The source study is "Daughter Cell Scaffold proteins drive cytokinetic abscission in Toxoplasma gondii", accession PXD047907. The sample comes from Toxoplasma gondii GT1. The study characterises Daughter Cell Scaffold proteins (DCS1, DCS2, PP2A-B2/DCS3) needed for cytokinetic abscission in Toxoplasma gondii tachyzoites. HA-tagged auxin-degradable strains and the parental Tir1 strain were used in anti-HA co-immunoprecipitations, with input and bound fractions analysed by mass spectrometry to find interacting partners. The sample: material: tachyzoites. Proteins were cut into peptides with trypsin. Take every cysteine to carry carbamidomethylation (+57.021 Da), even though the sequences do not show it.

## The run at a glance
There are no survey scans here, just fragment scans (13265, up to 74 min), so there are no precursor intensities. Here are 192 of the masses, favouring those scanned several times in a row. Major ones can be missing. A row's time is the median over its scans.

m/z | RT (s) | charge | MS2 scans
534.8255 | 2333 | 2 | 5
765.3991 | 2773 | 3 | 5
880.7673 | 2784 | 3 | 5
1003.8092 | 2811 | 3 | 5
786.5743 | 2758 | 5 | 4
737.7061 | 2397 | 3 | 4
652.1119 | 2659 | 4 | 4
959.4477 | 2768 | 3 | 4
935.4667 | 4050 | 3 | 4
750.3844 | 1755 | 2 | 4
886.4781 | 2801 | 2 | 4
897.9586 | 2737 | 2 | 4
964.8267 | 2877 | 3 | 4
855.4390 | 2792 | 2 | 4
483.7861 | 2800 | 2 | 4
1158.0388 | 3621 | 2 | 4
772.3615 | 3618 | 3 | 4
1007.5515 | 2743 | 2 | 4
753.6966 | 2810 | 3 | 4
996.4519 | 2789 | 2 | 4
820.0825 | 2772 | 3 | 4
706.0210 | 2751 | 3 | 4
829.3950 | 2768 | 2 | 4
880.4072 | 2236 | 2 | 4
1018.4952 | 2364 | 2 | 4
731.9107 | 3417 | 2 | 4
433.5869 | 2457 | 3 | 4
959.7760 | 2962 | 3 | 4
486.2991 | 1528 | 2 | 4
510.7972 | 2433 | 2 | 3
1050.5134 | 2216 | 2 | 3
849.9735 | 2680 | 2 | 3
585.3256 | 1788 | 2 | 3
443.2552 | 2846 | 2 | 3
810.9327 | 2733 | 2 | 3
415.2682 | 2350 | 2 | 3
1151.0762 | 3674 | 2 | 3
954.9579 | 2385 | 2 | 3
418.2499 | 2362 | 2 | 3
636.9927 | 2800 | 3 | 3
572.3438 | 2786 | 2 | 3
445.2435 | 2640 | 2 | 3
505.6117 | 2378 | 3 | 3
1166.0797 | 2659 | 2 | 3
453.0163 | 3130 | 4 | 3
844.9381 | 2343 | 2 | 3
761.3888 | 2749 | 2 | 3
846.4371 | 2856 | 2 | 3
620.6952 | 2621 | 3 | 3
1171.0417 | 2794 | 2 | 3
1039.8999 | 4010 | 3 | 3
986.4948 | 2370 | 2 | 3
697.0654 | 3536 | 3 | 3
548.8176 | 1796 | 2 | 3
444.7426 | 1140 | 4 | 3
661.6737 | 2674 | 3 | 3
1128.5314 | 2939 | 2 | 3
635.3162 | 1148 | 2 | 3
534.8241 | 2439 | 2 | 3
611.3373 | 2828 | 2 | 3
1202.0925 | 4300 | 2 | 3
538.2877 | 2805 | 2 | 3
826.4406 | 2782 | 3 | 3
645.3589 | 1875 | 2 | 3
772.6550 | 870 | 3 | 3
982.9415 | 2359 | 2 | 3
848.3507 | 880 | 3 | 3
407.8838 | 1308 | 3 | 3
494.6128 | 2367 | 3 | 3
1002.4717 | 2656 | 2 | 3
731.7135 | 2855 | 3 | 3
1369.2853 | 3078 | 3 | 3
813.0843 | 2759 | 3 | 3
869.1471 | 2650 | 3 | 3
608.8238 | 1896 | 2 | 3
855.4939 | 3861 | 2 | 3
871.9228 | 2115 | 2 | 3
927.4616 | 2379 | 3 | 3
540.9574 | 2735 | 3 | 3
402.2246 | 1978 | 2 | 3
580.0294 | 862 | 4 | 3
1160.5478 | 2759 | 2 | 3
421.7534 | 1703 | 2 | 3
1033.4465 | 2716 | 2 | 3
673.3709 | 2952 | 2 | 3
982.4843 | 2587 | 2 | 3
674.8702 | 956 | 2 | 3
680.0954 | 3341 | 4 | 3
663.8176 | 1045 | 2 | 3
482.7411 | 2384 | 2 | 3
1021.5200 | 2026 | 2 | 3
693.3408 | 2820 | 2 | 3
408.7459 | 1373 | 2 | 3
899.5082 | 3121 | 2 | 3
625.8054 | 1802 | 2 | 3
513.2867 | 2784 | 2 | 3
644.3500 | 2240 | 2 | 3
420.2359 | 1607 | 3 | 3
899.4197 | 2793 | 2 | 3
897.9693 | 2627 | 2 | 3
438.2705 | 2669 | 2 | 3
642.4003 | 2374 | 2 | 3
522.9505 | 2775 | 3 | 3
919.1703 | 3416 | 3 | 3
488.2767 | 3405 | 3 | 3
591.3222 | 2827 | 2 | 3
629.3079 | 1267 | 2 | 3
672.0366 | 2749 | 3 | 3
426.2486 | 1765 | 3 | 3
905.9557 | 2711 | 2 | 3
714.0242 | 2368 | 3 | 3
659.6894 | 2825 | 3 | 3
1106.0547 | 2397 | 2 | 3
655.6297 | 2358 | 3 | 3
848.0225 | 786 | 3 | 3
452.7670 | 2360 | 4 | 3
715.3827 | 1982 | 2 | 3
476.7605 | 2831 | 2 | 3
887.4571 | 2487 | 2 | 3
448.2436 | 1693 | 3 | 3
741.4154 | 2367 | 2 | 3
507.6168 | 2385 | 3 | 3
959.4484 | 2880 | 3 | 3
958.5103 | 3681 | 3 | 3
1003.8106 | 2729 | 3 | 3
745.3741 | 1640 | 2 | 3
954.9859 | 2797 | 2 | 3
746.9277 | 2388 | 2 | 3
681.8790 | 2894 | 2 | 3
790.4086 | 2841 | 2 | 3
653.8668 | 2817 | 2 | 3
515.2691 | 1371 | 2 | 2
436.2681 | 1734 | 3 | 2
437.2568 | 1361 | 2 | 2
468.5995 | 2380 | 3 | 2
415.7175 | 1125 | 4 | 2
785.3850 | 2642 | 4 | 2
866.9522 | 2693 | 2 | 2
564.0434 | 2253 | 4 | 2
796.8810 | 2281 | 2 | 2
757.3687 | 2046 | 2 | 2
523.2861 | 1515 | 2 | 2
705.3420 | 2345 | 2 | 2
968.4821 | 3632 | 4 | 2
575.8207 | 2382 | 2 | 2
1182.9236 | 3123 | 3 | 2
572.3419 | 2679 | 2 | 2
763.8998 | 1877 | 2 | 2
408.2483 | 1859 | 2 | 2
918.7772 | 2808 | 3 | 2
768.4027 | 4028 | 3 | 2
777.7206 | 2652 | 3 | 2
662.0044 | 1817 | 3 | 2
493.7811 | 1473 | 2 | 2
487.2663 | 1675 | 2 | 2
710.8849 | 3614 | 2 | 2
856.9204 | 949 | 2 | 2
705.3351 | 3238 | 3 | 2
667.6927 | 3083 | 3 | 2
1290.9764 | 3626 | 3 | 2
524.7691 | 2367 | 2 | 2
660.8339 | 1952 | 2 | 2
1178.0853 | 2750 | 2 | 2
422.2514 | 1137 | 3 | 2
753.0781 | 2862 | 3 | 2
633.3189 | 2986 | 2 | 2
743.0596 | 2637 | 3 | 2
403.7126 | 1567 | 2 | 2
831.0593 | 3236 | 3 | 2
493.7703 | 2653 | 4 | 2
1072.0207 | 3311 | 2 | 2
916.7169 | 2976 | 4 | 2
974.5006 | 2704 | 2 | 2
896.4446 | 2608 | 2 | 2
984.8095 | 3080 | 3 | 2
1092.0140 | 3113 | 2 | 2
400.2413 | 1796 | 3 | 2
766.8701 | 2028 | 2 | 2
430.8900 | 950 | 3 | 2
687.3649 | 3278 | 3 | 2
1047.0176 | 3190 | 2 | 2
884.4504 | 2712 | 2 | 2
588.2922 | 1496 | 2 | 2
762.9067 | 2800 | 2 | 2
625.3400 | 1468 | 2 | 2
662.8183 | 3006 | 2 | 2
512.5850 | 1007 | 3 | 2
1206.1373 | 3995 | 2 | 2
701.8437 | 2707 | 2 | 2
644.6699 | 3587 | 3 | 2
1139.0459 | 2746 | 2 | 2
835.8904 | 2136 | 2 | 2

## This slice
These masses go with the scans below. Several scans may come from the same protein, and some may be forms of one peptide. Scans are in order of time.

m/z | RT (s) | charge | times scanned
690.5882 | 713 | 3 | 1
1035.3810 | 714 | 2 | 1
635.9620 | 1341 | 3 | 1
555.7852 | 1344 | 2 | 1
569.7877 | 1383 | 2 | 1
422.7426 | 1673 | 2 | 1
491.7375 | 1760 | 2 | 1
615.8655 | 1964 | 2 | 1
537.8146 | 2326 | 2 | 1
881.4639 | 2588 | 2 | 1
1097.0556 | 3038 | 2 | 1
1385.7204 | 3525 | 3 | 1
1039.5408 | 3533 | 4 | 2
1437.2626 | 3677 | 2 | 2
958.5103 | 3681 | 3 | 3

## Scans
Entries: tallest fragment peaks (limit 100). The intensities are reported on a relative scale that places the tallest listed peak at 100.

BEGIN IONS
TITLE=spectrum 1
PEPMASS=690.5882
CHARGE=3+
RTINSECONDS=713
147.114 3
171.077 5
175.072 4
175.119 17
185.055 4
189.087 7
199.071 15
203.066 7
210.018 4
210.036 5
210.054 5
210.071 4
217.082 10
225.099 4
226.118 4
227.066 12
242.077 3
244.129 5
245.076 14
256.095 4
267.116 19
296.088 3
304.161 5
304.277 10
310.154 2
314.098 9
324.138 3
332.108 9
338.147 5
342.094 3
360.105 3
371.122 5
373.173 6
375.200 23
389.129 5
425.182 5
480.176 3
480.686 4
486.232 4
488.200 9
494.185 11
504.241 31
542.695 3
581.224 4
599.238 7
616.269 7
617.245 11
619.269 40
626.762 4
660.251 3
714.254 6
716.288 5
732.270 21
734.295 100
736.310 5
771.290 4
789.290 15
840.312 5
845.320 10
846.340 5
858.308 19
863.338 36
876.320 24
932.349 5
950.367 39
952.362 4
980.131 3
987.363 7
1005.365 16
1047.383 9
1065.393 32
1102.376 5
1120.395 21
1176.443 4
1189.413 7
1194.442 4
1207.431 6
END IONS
Peaks accounted for: 175.072 internal DS-CO, 175.119 y_1, 185.055 internal DS-H2O, 189.087 internal SE-CO, 199.071 internal SE-H2O, 203.066 internal DS, 217.082 internal SE, 226.118 b_2-H2O, 227.066 internal DE-H2O, 244.129 b_2, 245.076 internal DE, 304.161 y_2, 314.098 internal SED-H2O, 332.108 internal SED, 342.094 internal DED-H2O, 360.105 internal DED, 373.173 b_3, 375.200 y_3, 389.129 internal EDGS, 486.232 y_4-H2O, 488.200 b_4, 494.185 b_9-H2O++, 504.241 y_4, 599.238 b_5-H2O, 617.245 b_5, 619.269 y_5, 714.254 b_6-H2O, 716.288 y_6-H2O, 732.270 b_6, 734.295 y_6, 789.290 b_7, 845.320 y_7-H2O, 858.308 b_8-H2O, 863.338 y_7, 876.320 b_8, 950.367 y_8, 987.363 b_9-H2O, 1005.365 b_9, 1047.383 y_9-H2O, 1065.393 y_9, 1102.376 b_10-H2O, 1120.395 b_10, 1189.413 b_11-H2O, 1194.442 y_10, 1207.431 b_11
Suggested sequence: KDEDEDGSEDSEDDEAER
Conf.: high, 99%
From: Uncharacterized protein (TGGT1_273860, S7V3K5)

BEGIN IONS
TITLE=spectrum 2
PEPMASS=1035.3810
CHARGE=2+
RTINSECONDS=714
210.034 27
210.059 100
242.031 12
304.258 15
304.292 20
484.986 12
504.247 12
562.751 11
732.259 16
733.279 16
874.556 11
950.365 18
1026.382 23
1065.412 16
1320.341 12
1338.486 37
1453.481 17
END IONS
Same neutral mass as scan 1, in a different charge state and at about the same time. The peaks in common include scan 1's b_6, y_4, y_8 and y_9.
Peaks accounted for: 504.247 y_4, 732.259 b_6, 950.365 y_8, 1026.382 p-H2O++, 1065.412 y_9, 1338.486 y_12
Suggested sequence: KDEDEDGSEDSEDDEAER
Conf.: low, 60%
Competing matches: another sequence or form, low, 40%
From: Uncharacterized protein (TGGT1_273860, S7V3K5), if the peptide is right

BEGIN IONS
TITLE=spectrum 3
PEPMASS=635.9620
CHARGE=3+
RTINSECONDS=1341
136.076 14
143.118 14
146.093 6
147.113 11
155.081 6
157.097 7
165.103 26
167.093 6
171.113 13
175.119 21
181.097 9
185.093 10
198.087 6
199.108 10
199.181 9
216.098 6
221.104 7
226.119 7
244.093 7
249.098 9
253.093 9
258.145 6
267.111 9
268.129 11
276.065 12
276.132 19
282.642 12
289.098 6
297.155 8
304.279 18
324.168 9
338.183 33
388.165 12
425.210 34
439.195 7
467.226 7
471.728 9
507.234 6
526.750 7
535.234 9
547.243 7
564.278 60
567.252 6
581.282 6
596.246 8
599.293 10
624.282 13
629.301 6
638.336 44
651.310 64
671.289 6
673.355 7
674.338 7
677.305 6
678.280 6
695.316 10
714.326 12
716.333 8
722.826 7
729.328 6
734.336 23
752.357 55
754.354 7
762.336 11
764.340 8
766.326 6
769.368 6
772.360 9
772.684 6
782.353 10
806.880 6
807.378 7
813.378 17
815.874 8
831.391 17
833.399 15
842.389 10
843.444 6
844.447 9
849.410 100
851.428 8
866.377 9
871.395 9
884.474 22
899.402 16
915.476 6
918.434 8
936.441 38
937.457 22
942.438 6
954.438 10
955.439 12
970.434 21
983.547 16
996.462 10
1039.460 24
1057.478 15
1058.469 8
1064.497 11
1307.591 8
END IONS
Peaks accounted for: 136.076 immonium Y, 157.097 internal SP-CO, 171.113 internal PT-CO, 175.119 y_1, 181.097 internal PT-H2O, 185.093 internal SP, 198.087 internal QS-H2O, 199.108 internal PT, 216.098 internal QS, 244.093 internal DQ, 253.093 internal HD, 276.132 b_2, 282.642 y_4++, 324.168 internal SVH, 338.183 y_2, 425.210 y_7++, 439.195 internal SVHD, 467.226 y_3, 564.278 y_4, 581.282 b_5-H2O, 599.293 b_5, 651.310 y_5, 714.326 b_6, 722.826 y_13++, 752.357 y_6, 772.360 y_14++, 806.880 y_15-H2O++, 807.378 y_15-H2O++ 13C, 815.874 y_15++, 831.391 y_7-H2O, 842.389 b_7, 849.410 y_7, 866.377 b_16++, 871.395 y_16-NH3++, 899.402 b_8, 918.434 y_8-H2O, 936.441 y_8, 942.438 a_9, 970.434 b_9, 1039.460 b_10-H2O, 1057.478 b_10, 1064.497 y_10, 1307.591 y_12
Suggested sequence: FQSVHDQGASPTSPEYR
Conf.: high, 99%
From: RING-type E3 ubiquitin transferase (TGGT1_280490, S7UUM0)

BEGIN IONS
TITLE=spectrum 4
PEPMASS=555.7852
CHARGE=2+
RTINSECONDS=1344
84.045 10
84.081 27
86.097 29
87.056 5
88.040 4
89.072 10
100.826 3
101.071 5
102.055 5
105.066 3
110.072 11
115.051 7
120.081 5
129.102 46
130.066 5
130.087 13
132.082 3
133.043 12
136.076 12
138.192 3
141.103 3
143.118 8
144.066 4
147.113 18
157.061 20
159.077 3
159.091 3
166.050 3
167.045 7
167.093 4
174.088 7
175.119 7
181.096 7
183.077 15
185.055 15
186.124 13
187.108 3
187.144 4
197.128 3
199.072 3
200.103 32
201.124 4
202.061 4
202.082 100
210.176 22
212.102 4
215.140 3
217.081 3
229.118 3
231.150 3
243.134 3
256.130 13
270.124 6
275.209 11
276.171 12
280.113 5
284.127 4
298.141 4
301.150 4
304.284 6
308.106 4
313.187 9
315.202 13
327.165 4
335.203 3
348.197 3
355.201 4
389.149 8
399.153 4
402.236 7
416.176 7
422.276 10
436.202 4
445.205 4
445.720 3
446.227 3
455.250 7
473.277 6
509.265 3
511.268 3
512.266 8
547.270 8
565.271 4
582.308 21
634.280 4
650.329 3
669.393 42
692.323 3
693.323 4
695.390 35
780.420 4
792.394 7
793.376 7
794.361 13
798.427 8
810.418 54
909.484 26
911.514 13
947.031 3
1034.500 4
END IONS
Peaks accounted for: 84.081 immonium K-NH3, 86.097 immonium L/I, 87.056 immonium N, 88.040 immonium D, 120.081 immonium F, 129.102 y_1-H2O, 130.087 y_1-NH3, 133.043 immonium C(cam), 147.113 y_1, 174.088 a_2, 185.055 b_2-NH3, 201.124 internal DL-CO, 202.082 b_2, 229.118 internal DL, 275.209 y_2, 276.171 internal FK, 280.113 internal CF-CO, 284.127 b_3-NH3, 301.150 b_3, 308.106 internal CF, 348.197 y_5++, 389.149 internal DLC, 399.153 b_4-NH3, 416.176 b_4, 422.276 y_3, 436.202 internal CFK, 455.250 y_7++, 512.266 y_8++, 547.270 p-NH3++, 582.308 y_4, 695.390 y_5, 810.418 y_6, 909.484 y_7
Suggested sequence: SNVDLCFKK
Conf.: high, 99%
From: Putative thioredoxin (TGGT1_209950, A0A125YJX1)

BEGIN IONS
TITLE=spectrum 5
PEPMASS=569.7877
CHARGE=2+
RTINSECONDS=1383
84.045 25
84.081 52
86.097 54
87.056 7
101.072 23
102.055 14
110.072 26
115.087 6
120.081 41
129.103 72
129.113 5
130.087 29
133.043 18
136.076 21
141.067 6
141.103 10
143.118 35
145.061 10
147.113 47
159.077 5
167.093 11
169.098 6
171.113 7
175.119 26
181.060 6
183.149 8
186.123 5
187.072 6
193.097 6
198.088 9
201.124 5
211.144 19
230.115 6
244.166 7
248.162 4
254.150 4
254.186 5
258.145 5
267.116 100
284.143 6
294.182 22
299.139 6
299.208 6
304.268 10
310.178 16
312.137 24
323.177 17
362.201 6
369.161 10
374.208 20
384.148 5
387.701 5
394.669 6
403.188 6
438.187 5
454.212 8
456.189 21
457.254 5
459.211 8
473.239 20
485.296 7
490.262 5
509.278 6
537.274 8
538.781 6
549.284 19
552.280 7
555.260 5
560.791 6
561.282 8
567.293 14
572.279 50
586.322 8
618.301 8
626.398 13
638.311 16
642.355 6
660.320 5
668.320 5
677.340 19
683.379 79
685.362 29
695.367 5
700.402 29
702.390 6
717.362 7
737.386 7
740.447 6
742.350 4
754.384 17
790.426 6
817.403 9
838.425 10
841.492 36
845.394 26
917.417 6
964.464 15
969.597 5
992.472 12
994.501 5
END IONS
Peaks accounted for: 84.081 immonium K-NH3, 86.097 immonium L/I, 87.056 immonium N, 120.081 immonium F, 129.103 y_1-H2O, 129.113 a_1, 130.087 y_1-NH3, 133.043 immonium C(cam), 147.113 y_1, 294.182 y_2, 454.212 y_3, 457.254 b_4, 549.284 y_4-H2O, 555.260 b_5-NH3, 561.282 p-NH3++, 567.293 y_4, 572.279 b_5, 685.362 b_6, 817.403 a_7, 845.394 b_7, 964.464 y_8-H2O, 992.472 b_8
Suggested sequence: RSNVDLCFK
Conf.: high, 99%
From: Putative thioredoxin (TGGT1_209950, A0A125YJX1)

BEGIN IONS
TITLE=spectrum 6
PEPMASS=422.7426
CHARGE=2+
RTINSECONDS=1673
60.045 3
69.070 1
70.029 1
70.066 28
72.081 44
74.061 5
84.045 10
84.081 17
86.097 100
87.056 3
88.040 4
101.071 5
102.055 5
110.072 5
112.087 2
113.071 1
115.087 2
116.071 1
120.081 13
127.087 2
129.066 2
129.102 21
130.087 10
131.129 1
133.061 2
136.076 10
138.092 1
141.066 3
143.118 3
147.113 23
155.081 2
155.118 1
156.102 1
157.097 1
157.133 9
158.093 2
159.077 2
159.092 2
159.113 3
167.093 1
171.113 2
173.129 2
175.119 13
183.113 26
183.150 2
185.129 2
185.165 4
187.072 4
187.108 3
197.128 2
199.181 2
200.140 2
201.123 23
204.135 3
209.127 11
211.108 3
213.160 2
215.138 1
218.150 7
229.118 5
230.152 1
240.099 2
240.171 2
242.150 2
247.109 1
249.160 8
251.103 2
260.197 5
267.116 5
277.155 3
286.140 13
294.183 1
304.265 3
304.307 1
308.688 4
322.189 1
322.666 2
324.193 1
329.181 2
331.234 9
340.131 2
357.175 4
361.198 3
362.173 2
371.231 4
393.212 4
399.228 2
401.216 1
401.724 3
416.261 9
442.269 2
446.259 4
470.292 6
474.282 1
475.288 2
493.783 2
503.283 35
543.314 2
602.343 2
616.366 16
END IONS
Peaks accounted for: 72.081 immonium V, 84.045 immonium E-H2O, 84.081 immonium K-NH3, 86.097 immonium L/I, 88.040 immonium D, 102.055 a_1, 129.102 y_1-H2O, 130.087 y_1-NH3, 143.118 internal LG-CO, 147.113 y_1, 157.133 internal LA-CO, 171.113 internal LG, 185.129 internal LA, 185.165 internal VL-CO, 200.140 y_2-H2O, 201.123 a_2, 211.108 b_2-H2O, 213.160 internal VL, 218.150 y_2, 229.118 b_2, 286.140 internal LGD, 308.688 y_6++, 324.193 b_3-H2O, 331.234 y_3, 357.175 internal GDLA, 371.231 a_4, 399.228 b_4, 446.259 y_4, 503.283 y_5, 616.366 y_6
Suggested sequence: EVLGDLAK
Conf.: fairly high, 95%
From: RING-type E3 ubiquitin transferase (TGGT1_280490, S7UUM0)

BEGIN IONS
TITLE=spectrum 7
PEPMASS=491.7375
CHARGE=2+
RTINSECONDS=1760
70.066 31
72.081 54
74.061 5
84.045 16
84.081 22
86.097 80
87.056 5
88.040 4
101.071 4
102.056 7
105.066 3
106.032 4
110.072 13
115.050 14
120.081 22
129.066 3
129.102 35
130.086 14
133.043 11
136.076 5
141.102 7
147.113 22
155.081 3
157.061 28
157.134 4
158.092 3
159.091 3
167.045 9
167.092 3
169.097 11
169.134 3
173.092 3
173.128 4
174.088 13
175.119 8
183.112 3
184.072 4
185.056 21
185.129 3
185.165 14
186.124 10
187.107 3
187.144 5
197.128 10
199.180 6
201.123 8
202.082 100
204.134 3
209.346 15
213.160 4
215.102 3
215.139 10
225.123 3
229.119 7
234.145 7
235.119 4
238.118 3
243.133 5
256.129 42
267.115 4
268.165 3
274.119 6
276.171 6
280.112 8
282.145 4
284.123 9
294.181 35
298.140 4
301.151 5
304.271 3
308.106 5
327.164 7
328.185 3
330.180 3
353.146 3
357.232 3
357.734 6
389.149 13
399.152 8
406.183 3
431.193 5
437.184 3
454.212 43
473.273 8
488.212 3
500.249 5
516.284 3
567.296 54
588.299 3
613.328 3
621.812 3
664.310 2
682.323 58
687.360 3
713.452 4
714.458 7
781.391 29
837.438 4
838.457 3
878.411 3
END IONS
Compared with scan 4, this peptide measures about 128.10 Da lighter. The peaks in common include scan 4's b_2, b_3 and y_1. Shifted by that mass: scan 4's y_3 to 294.181 (y_2 here), y_4 to 454.212 (y_3 here), y_5 to 567.296 (y_4 here), y_6 to 682.323 (y_5 here), y_7 to 781.391 (y_6 here).
Peaks accounted for: 72.081 immonium V, 84.081 immonium K-NH3, 86.097 immonium L/I, 87.056 immonium N, 88.040 immonium D, 120.081 immonium F, 129.102 y_1-H2O, 130.086 y_1-NH3, 133.043 immonium C(cam), 147.113 y_1, 174.088 a_2, 184.072 b_2-H2O, 185.056 b_2-NH3, 187.107 internal VD-CO, 201.123 internal DL-CO, 202.082 b_2, 215.102 internal VD, 229.119 internal DL, 276.171 y_2-H2O, 280.112 internal CF-CO, 284.123 b_3-NH3, 294.181 y_2, 301.151 b_3, 308.106 internal CF, 328.185 internal VDL, 389.149 internal DLC, 399.152 b_4-NH3, 437.184 y_3-NH3, 454.212 y_3, 567.296 y_4, 664.310 y_5-H2O, 682.323 y_5, 781.391 y_6, 878.411 y_7-NH3
Suggested sequence: SNVDLCFK
Conf.: high, 99%
From: Putative thioredoxin (TGGT1_209950, A0A125YJX1)

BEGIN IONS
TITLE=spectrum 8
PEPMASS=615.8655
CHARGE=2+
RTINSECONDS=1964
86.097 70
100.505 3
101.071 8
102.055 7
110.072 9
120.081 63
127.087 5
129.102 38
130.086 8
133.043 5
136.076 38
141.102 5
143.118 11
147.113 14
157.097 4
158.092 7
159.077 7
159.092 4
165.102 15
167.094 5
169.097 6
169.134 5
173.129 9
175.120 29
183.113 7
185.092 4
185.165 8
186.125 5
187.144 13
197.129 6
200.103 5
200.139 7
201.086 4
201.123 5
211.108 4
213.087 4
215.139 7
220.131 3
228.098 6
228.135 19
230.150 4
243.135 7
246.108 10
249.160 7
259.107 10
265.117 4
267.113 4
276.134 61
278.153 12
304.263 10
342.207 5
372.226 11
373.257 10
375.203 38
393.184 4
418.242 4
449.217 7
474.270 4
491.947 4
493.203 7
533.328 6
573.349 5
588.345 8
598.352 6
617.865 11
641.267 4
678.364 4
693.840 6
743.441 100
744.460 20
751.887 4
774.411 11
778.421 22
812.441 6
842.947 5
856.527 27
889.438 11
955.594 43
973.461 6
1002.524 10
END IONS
Peaks accounted for: 86.097 immonium L/I, 101.071 immonium Q, 102.055 immonium E, 120.081 immonium F, 158.092 y_1-NH3, 175.120 y_1, 187.144 internal LT-CO, 197.129 internal LT-H2O, 200.139 internal QV-CO, 215.139 internal LT, 228.135 internal QV, 230.150 internal TK, 243.135 internal EL, 259.107 b_2-NH3, 276.134 b_2, 372.226 y_6++, 375.203 b_3, 533.328 y_9-H2O++, 743.441 y_6, 856.527 y_7, 955.594 y_8
Suggested sequence: FQVIPELTKR
Conf.: fairly high, 90%
From: Putative thioredoxin (TGGT1_209950, A0A125YJX1)

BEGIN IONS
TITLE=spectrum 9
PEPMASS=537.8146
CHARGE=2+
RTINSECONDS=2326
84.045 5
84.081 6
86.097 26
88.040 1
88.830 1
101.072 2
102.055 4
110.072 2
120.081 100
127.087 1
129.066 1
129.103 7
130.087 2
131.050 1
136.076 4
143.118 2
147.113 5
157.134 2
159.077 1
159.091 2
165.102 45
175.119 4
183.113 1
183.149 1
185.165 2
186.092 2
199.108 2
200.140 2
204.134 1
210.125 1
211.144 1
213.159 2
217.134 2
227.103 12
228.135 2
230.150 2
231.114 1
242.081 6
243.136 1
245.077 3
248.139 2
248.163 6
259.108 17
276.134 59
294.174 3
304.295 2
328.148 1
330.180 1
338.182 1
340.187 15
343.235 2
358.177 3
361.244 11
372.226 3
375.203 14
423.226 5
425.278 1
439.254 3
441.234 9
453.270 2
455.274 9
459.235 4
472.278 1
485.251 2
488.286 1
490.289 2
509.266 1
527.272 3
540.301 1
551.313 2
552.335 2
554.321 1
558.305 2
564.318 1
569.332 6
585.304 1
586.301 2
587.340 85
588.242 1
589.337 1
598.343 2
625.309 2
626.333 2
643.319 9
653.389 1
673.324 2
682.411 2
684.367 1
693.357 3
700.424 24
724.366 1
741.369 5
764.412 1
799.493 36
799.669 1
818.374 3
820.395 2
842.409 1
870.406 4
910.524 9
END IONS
Relative to scan 8, this peptide measures about 156.10 Da lighter. The peaks in common include scan 8's b_2 and b_3. Shifted by that mass, divided by the ion's charge: scan 8's y_6 to 587.340 (y_5 here), y_6++ to 294.174 (y_5++ here), y_7 to 700.424 (y_6 here), y_8 to 799.493 (y_7 here).
Peaks accounted for: 84.045 immonium E-H2O, 84.081 immonium K-NH3, 86.097 immonium L/I, 101.072 immonium Q, 102.055 immonium E, 120.081 immonium F, 129.103 y_1-H2O, 130.087 y_1-NH3, 147.113 y_1, 183.149 internal IP-CO, 185.165 internal VI-CO, 199.108 internal PE-CO, 200.140 internal QV-CO, 211.144 internal IP, 213.159 internal VI, 227.103 internal PE, 228.135 internal QV, 230.150 y_2-H2O, 243.136 internal EL, 248.139 a_2, 248.163 y_2, 259.108 b_2-NH3, 276.134 b_2, 294.174 y_5++, 340.187 internal IPE, 343.235 y_3-H2O, 358.177 b_3-NH3, 361.244 y_3, 375.203 b_3, 439.254 internal VIPE, 441.234 internal PELT, 453.270 internal IPEL, 455.274 y_8-H2O++, 472.278 y_4-H2O, 488.286 b_4, 490.289 y_4, 569.332 y_5-H2O, 587.340 y_5, 682.411 y_6-H2O, 700.424 y_6, 799.493 y_7, 910.524 y_8-NH3
Suggested sequence: FQVIPELTK
Conf.: high, 99%
From: Putative thioredoxin (TGGT1_209950, A0A125YJX1)

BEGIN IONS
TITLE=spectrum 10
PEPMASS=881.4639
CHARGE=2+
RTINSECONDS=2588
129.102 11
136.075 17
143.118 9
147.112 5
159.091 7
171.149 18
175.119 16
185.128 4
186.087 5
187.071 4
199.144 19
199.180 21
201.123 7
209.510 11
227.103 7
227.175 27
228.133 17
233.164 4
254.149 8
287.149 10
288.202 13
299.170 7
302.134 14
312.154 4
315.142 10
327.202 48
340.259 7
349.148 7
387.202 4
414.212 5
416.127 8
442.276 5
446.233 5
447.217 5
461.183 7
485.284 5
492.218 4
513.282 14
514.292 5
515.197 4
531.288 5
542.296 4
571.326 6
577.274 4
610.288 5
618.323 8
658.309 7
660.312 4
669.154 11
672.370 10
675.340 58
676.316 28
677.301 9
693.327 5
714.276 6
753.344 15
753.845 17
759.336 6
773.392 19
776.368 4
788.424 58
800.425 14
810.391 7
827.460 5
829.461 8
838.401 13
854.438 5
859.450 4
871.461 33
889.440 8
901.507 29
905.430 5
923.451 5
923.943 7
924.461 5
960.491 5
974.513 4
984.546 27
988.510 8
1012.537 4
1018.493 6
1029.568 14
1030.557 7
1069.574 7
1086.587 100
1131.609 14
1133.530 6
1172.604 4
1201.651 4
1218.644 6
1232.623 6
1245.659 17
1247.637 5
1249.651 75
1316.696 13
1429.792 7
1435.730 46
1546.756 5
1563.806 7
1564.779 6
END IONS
Peaks accounted for: 136.075 immonium Y, 159.091 immonium W, 171.149 a_2, 175.119 y_1, 186.087 internal GQ, 199.144 b_2, 199.180 internal IL-CO, 227.175 internal IL, 228.133 internal VQ, 287.149 internal QW-CO, 288.202 y_2, 299.170 internal GQI, 315.142 internal QW, 327.202 b_3, 349.148 internal YGQ, 414.212 internal VQW, 485.284 a_4, 513.282 b_4, 531.288 y_4, 577.274 internal VQWY, 618.323 y_5, 658.309 y_6-NH3, 675.340 y_6, 773.392 y_13-H2O++, 788.424 y_7, 901.507 y_8, 974.513 b_8, 1012.537 y_9-NH3, 1029.568 y_9, 1069.574 b_9-H2O, 1086.587 y_10, 1232.623 y_11-NH3, 1249.651 y_11, 1435.730 y_12, 1546.756 y_13-NH3
Suggested sequence: VVQWYGQILGSNELR
Conf.: high, 99%
From: RING-type E3 ubiquitin transferase (TGGT1_280490, S7UUM0)

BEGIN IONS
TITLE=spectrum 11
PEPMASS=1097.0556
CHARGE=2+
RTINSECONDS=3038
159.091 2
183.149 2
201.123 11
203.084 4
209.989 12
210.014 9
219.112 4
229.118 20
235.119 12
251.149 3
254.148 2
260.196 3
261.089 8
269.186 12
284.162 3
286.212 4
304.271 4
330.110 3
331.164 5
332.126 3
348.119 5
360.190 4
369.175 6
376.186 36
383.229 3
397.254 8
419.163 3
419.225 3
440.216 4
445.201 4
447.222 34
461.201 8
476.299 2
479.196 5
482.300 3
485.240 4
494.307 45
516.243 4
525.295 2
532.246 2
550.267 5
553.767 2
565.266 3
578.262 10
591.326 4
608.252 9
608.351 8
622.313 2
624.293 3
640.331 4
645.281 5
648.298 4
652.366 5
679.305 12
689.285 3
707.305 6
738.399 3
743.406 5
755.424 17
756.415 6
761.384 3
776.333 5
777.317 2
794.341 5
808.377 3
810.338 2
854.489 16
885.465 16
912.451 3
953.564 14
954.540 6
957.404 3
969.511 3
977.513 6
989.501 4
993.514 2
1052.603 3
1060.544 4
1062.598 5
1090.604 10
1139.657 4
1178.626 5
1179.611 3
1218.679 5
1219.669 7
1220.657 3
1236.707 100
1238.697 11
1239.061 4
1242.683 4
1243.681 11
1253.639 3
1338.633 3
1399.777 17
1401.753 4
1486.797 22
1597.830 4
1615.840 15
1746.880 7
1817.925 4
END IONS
Peaks accounted for: 201.123 a_2, 203.084 internal AM, 219.112 internal FA, 229.118 b_2, 235.119 internal PH, 251.149 internal HL, 260.196 y_2, 261.089 internal ME, 284.162 internal PSV, 330.110 internal MES-H2O, 332.126 internal AME, 348.119 internal MES, 376.186 b_3, 383.229 internal PSVV, 397.254 y_3, 419.225 a_4, 447.222 b_4, 476.299 y_4-H2O, 479.196 internal FAME, 482.300 internal PSVVV, 494.307 y_4, 550.267 a_5, 578.262 b_5, 591.326 y_5-NH3, 608.351 y_5, 707.305 b_6, 738.399 y_6-NH3, 755.424 y_6, 776.333 b_7-H2O, 794.341 b_7, 854.489 y_7, 953.564 y_8, 957.404 b_8, 1139.657 y_10, 1219.669 y_11-NH3, 1236.707 y_11, 1399.777 y_12, 1486.797 y_13, 1597.830 y_14-H2O, 1615.840 y_14, 1746.880 y_15, 1817.925 y_16
Suggested sequence: DLFAMESYPSVVVFNPHLK
Conf.: high, 99%
From: Putative thioredoxin (TGGT1_209950, A0A125YJX1)

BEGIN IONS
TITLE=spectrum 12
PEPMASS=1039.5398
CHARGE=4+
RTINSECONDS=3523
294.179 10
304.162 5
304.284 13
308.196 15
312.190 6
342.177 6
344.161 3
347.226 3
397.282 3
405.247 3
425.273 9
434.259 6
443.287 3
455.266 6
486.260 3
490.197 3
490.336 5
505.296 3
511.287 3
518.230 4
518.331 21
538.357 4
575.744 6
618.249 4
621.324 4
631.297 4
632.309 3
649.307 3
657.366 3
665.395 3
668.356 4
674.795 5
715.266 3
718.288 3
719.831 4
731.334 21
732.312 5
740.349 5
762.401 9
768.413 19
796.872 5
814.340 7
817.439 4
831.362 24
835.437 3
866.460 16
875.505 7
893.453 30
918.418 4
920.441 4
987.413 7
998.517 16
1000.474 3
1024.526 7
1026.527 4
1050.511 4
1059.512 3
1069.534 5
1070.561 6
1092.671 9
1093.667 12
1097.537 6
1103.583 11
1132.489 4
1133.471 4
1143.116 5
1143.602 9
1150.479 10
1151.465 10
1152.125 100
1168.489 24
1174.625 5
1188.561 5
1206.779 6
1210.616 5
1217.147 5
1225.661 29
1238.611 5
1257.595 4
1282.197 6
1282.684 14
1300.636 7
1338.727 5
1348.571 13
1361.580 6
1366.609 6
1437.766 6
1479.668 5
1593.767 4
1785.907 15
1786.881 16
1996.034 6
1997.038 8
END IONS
Peaks accounted for: 294.179 internal PTI-H2O, 308.196 internal PPL, 312.190 internal PTI, 342.177 internal QNV, 347.226 y_3, 405.247 internal PPLP, 425.273 internal PTIL, 434.259 y_4, 455.266 internal IFPP, 490.197 b_4, 505.296 y_5, 518.331 internal PPLPL, 538.357 internal PTILI, 618.249 b_5, 668.356 y_6, 715.266 b_6-NH3, 732.312 b_6, 768.413 y_21+++, 814.340 b_7-NH3, 817.439 y_22+++, 831.362 b_7, 866.460 y_8, 893.453 y_16++, 987.413 b_9-H2O, 998.517 y_18++, 1024.526 y_10, 1103.583 y_20++, 1143.116 y_21-H2O++, 1143.602 y_21-NH3++, 1150.479 b_10-H2O, 1151.465 b_10-NH3, 1152.125 y_21++, 1168.489 b_10, 1217.147 y_22-NH3++, 1225.661 y_22++, 1282.197 y_23++, 1300.636 y_12, 1338.727 y_24++, 1348.571 b_12-H2O, 1366.609 b_12, 1479.668 b_13, 1785.907 y_16, 1996.034 y_18, 1997.038 y_18 13C
Suggested sequence: LCTDQNVSSYPTILIFPPLPLPPYKFEGTPTYASLSK
Conf.: high, 99%
From: Putative thioredoxin (TGGT1_209950, A0A125YJX1)

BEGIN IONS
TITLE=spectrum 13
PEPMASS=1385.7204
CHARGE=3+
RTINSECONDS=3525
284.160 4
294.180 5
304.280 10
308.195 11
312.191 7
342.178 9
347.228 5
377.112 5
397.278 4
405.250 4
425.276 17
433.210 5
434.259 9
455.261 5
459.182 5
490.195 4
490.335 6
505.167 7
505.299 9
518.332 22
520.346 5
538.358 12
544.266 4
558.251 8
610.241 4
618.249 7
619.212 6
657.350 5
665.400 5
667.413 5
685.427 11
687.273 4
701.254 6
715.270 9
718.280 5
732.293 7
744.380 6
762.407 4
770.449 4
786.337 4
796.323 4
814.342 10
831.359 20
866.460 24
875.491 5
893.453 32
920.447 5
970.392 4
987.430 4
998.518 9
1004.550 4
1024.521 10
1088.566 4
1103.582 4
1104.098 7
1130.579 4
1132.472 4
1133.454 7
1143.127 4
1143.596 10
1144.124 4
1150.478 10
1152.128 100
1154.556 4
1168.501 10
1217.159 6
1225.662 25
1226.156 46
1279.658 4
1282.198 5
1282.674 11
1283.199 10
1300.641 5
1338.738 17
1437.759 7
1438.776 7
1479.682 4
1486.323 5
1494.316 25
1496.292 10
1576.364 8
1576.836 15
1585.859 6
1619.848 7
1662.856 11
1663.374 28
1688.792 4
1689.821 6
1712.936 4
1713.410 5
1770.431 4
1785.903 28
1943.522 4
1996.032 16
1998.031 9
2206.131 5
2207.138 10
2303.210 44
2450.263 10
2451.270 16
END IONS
The same neutral mass as scan 12, at another charge and at about the same time. Shared peaks include scan 12's y_16++, y_18, y_18++, y_20++, y_21++, y_22++, y_23++ and y_24++.
Peaks accounted for: 294.180 internal PTI-H2O, 308.195 internal PPL, 312.191 internal PTI, 342.178 internal QNV, 347.228 y_3, 377.112 internal CTD, 405.250 internal PPLP, 425.276 internal PTIL, 433.210 internal PTYA, 434.259 y_4, 455.261 internal IFPP, 459.182 internal TDQN, 490.195 b_4, 505.167 internal CTDQ, 505.299 y_5, 518.332 internal PPLPL, 538.358 internal PTILI, 618.249 b_5, 685.427 internal PTILIF, 715.270 b_6-NH3, 732.293 b_6, 814.342 b_7-NH3, 831.359 b_7, 866.460 y_8, 893.453 y_16++, 987.430 b_9-H2O, 998.518 y_18++, 1024.521 y_10, 1103.582 y_20++, 1143.127 y_21-H2O++, 1143.596 y_21-NH3++, 1150.478 b_10-H2O, 1152.128 y_21++, 1168.501 b_10, 1217.159 y_22-NH3++, 1225.662 y_22++, 1226.156 y_22++ 13C, 1282.198 y_23++, 1300.641 y_12, 1338.738 y_24++, 1479.682 b_13, 1494.316 y_27++, 1688.792 b_15-NH3, 1785.903 y_16, 1996.032 y_18, 2303.210 y_21, 2450.263 y_22, 2451.270 y_22 13C
Suggested sequence: LCTDQNVSSYPTILIFPPLPLPPYKFEGTPTYASLSK
Conf.: high, 99%
From: Putative thioredoxin (TGGT1_209950, A0A125YJX1)

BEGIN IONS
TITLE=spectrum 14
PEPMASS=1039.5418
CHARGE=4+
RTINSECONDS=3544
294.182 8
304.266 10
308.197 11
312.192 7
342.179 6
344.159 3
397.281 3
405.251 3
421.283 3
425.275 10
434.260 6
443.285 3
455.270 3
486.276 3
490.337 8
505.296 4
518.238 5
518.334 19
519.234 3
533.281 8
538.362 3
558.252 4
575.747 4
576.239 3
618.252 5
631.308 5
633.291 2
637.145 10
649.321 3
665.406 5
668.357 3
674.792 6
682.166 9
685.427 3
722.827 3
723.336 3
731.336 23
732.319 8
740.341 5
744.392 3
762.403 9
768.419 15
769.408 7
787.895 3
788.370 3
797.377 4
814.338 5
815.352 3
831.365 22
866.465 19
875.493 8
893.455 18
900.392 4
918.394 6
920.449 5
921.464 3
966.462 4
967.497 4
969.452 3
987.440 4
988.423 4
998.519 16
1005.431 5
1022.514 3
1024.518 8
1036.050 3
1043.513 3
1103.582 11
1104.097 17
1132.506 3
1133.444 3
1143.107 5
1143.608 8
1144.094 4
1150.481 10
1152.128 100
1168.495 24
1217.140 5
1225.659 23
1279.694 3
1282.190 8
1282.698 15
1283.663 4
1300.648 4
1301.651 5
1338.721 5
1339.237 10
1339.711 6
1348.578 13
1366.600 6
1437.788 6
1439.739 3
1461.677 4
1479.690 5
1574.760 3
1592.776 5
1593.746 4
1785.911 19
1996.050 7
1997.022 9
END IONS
The same neutral mass as scan 13, in a different charge state and at about the same time. Shared peaks include scan 13's y_16++, y_18, y_18++, y_20++, y_21++, y_22++, y_23++ and y_24++.
Peaks accounted for: 294.182 internal PTI-H2O, 308.197 internal PPL, 312.192 internal PTI, 342.179 internal QNV, 405.251 internal PPLP, 421.283 internal PLPL, 425.275 internal PTIL, 434.260 y_4, 505.296 y_5, 518.334 internal PPLPL, 538.362 internal PTILI, 618.252 b_5, 668.357 y_6, 685.427 internal PTILIF, 768.419 y_21+++, 769.408 y_7, 787.895 y_14-NH3++, 814.338 b_7-NH3, 831.365 b_7, 866.465 y_8, 893.455 y_16++, 900.392 b_8-H2O, 918.394 b_8, 967.497 y_9, 988.423 b_9-NH3, 998.519 y_18++, 1005.431 b_9, 1024.518 y_10, 1103.582 y_20++, 1143.107 y_21-H2O++, 1143.608 y_21-NH3++, 1150.481 b_10-H2O, 1152.128 y_21++, 1168.495 b_10, 1217.140 y_22-NH3++, 1225.659 y_22++, 1282.190 y_23++, 1282.698 y_23++ 13C, 1300.648 y_12, 1301.651 y_12 13C, 1338.721 y_24++, 1348.578 b_12-H2O, 1366.600 b_12, 1461.677 b_13-H2O, 1479.690 b_13, 1574.760 b_14-H2O, 1592.776 b_14, 1785.911 y_16, 1996.050 y_18
Suggested sequence: LCTDQNVSSYPTILIFPPLPLPPYKFEGTPTYASLSK
Conf.: high, 99%
From: Putative thioredoxin (TGGT1_209950, A0A125YJX1)

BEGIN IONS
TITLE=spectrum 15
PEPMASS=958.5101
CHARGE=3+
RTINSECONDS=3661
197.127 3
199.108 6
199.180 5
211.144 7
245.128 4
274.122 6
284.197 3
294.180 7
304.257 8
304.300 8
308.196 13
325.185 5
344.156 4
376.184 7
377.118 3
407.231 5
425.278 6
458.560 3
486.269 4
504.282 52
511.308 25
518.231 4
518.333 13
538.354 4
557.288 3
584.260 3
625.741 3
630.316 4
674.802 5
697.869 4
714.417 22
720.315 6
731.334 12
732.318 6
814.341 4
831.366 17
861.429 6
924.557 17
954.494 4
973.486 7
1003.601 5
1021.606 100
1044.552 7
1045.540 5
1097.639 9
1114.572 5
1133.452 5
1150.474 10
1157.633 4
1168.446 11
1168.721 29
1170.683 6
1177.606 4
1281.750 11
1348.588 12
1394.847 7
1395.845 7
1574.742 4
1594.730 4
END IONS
Compared with scan 12, this peptide measures about 1281.62 Da lighter. Recurring here: scan 12's b_7. Shifted by that mass, divided by the ion's charge: scan 12's y_16 to 504.282 (y_4 here), y_18 to 714.417 (y_6 here), y_21++ to 511.308 (y_9++ here).
Peaks accounted for: 199.108 internal PT, 211.144 internal PL, 245.128 internal FP, 274.122 b_2, 308.196 internal PPL, 407.231 y_3, 425.278 internal PTIL, 486.269 y_4-H2O, 504.282 y_4, 511.308 y_9++, 518.333 internal PPLPL, 714.417 y_6, 814.341 b_7-NH3, 831.366 b_7, 924.557 y_8, 1021.606 y_9, 1150.474 b_10-H2O, 1281.750 y_11, 1348.588 b_12-H2O, 1394.847 y_12, 1395.845 y_12 13C, 1574.742 b_14-H2O
Suggested sequence: LCTDQNVSSYPTILIFPPLPLPPYK
Conf.: fairly high, 90%
From: Putative thioredoxin (TGGT1_209950, A0A125YJX1)

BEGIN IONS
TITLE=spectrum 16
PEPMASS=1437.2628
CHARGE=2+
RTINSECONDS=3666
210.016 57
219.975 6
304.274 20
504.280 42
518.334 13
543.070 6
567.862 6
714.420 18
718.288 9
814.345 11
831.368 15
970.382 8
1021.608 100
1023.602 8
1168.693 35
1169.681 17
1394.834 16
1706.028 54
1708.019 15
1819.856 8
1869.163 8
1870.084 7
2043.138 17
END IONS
Same neutral mass as scan 15, in a different charge state and at about the same time. Recurring here: scan 15's b_7, y_4, y_6, y_9 and y_12.
Peaks accounted for: 504.280 y_4, 518.334 internal PPLPL, 714.420 y_6, 814.345 b_7-NH3, 831.368 b_7, 1021.608 y_9, 1168.693 y_10, 1394.834 y_12, 1706.028 y_15, 2043.138 y_18
Suggested sequence: LCTDQNVSSYPTILIFPPLPLPPYK
Conf.: fairly high, 90%
From: Putative thioredoxin (TGGT1_209950, A0A125YJX1)

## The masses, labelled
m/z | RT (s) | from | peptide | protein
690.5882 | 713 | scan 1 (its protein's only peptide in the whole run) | KDEDEDGSEDSEDDEAER | Uncharacterized protein (S7V3K5) (rests on one peptide)
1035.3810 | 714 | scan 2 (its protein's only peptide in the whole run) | KDEDEDGSEDSEDDEAER (uncertain) | Uncharacterized protein (S7V3K5), if the peptide is right (rests on one peptide)
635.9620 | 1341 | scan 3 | FQSVHDQGASPTSPEYR | RING-type E3 ubiquitin transferase (S7UUM0)
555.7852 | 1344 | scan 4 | SNVDLCFKK | Putative thioredoxin (A0A125YJX1)
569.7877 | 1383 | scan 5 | RSNVDLCFK | Putative thioredoxin (A0A125YJX1)
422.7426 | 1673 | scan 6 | EVLGDLAK | RING-type E3 ubiquitin transferase (S7UUM0)
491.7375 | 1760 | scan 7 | SNVDLCFK | Putative thioredoxin (A0A125YJX1)
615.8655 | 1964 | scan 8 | FQVIPELTKR | Putative thioredoxin (A0A125YJX1)
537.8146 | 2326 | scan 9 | FQVIPELTK | Putative thioredoxin (A0A125YJX1)
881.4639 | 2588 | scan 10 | VVQWYGQILGSNELR | RING-type E3 ubiquitin transferase (S7UUM0)
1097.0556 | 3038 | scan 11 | DLFAMESYPSVVVFNPHLK | Putative thioredoxin (A0A125YJX1)
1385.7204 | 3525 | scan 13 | LCTDQNVSSYPTILIFPPLPLPPYKFEGTPTYASLSK | Putative thioredoxin (A0A125YJX1)
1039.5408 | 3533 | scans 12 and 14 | LCTDQNVSSYPTILIFPPLPLPPYKFEGTPTYASLSK | Putative thioredoxin (A0A125YJX1)
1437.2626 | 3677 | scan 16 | LCTDQNVSSYPTILIFPPLPLPPYK | Putative thioredoxin (A0A125YJX1)
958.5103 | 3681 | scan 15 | LCTDQNVSSYPTILIFPPLPLPPYK | Putative thioredoxin (A0A125YJX1)

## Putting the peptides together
- Scans 3, 6 and 10: 3 peptides of RING-type E3 ubiquitin transferase (TGGT1_280490, S7UUM0). These scans cover residues 334-348, 421-428 and 487-503 of its 1089 residues.
- Scans 4, 5, 7, 8, 9, 11, 12, 13, 14, 15 and 16: 8 peptides of Putative thioredoxin (TGGT1_209950, A0A125YJX1). These scans cover residues 100-136, 273-291 and 345-363 of its 424 residues.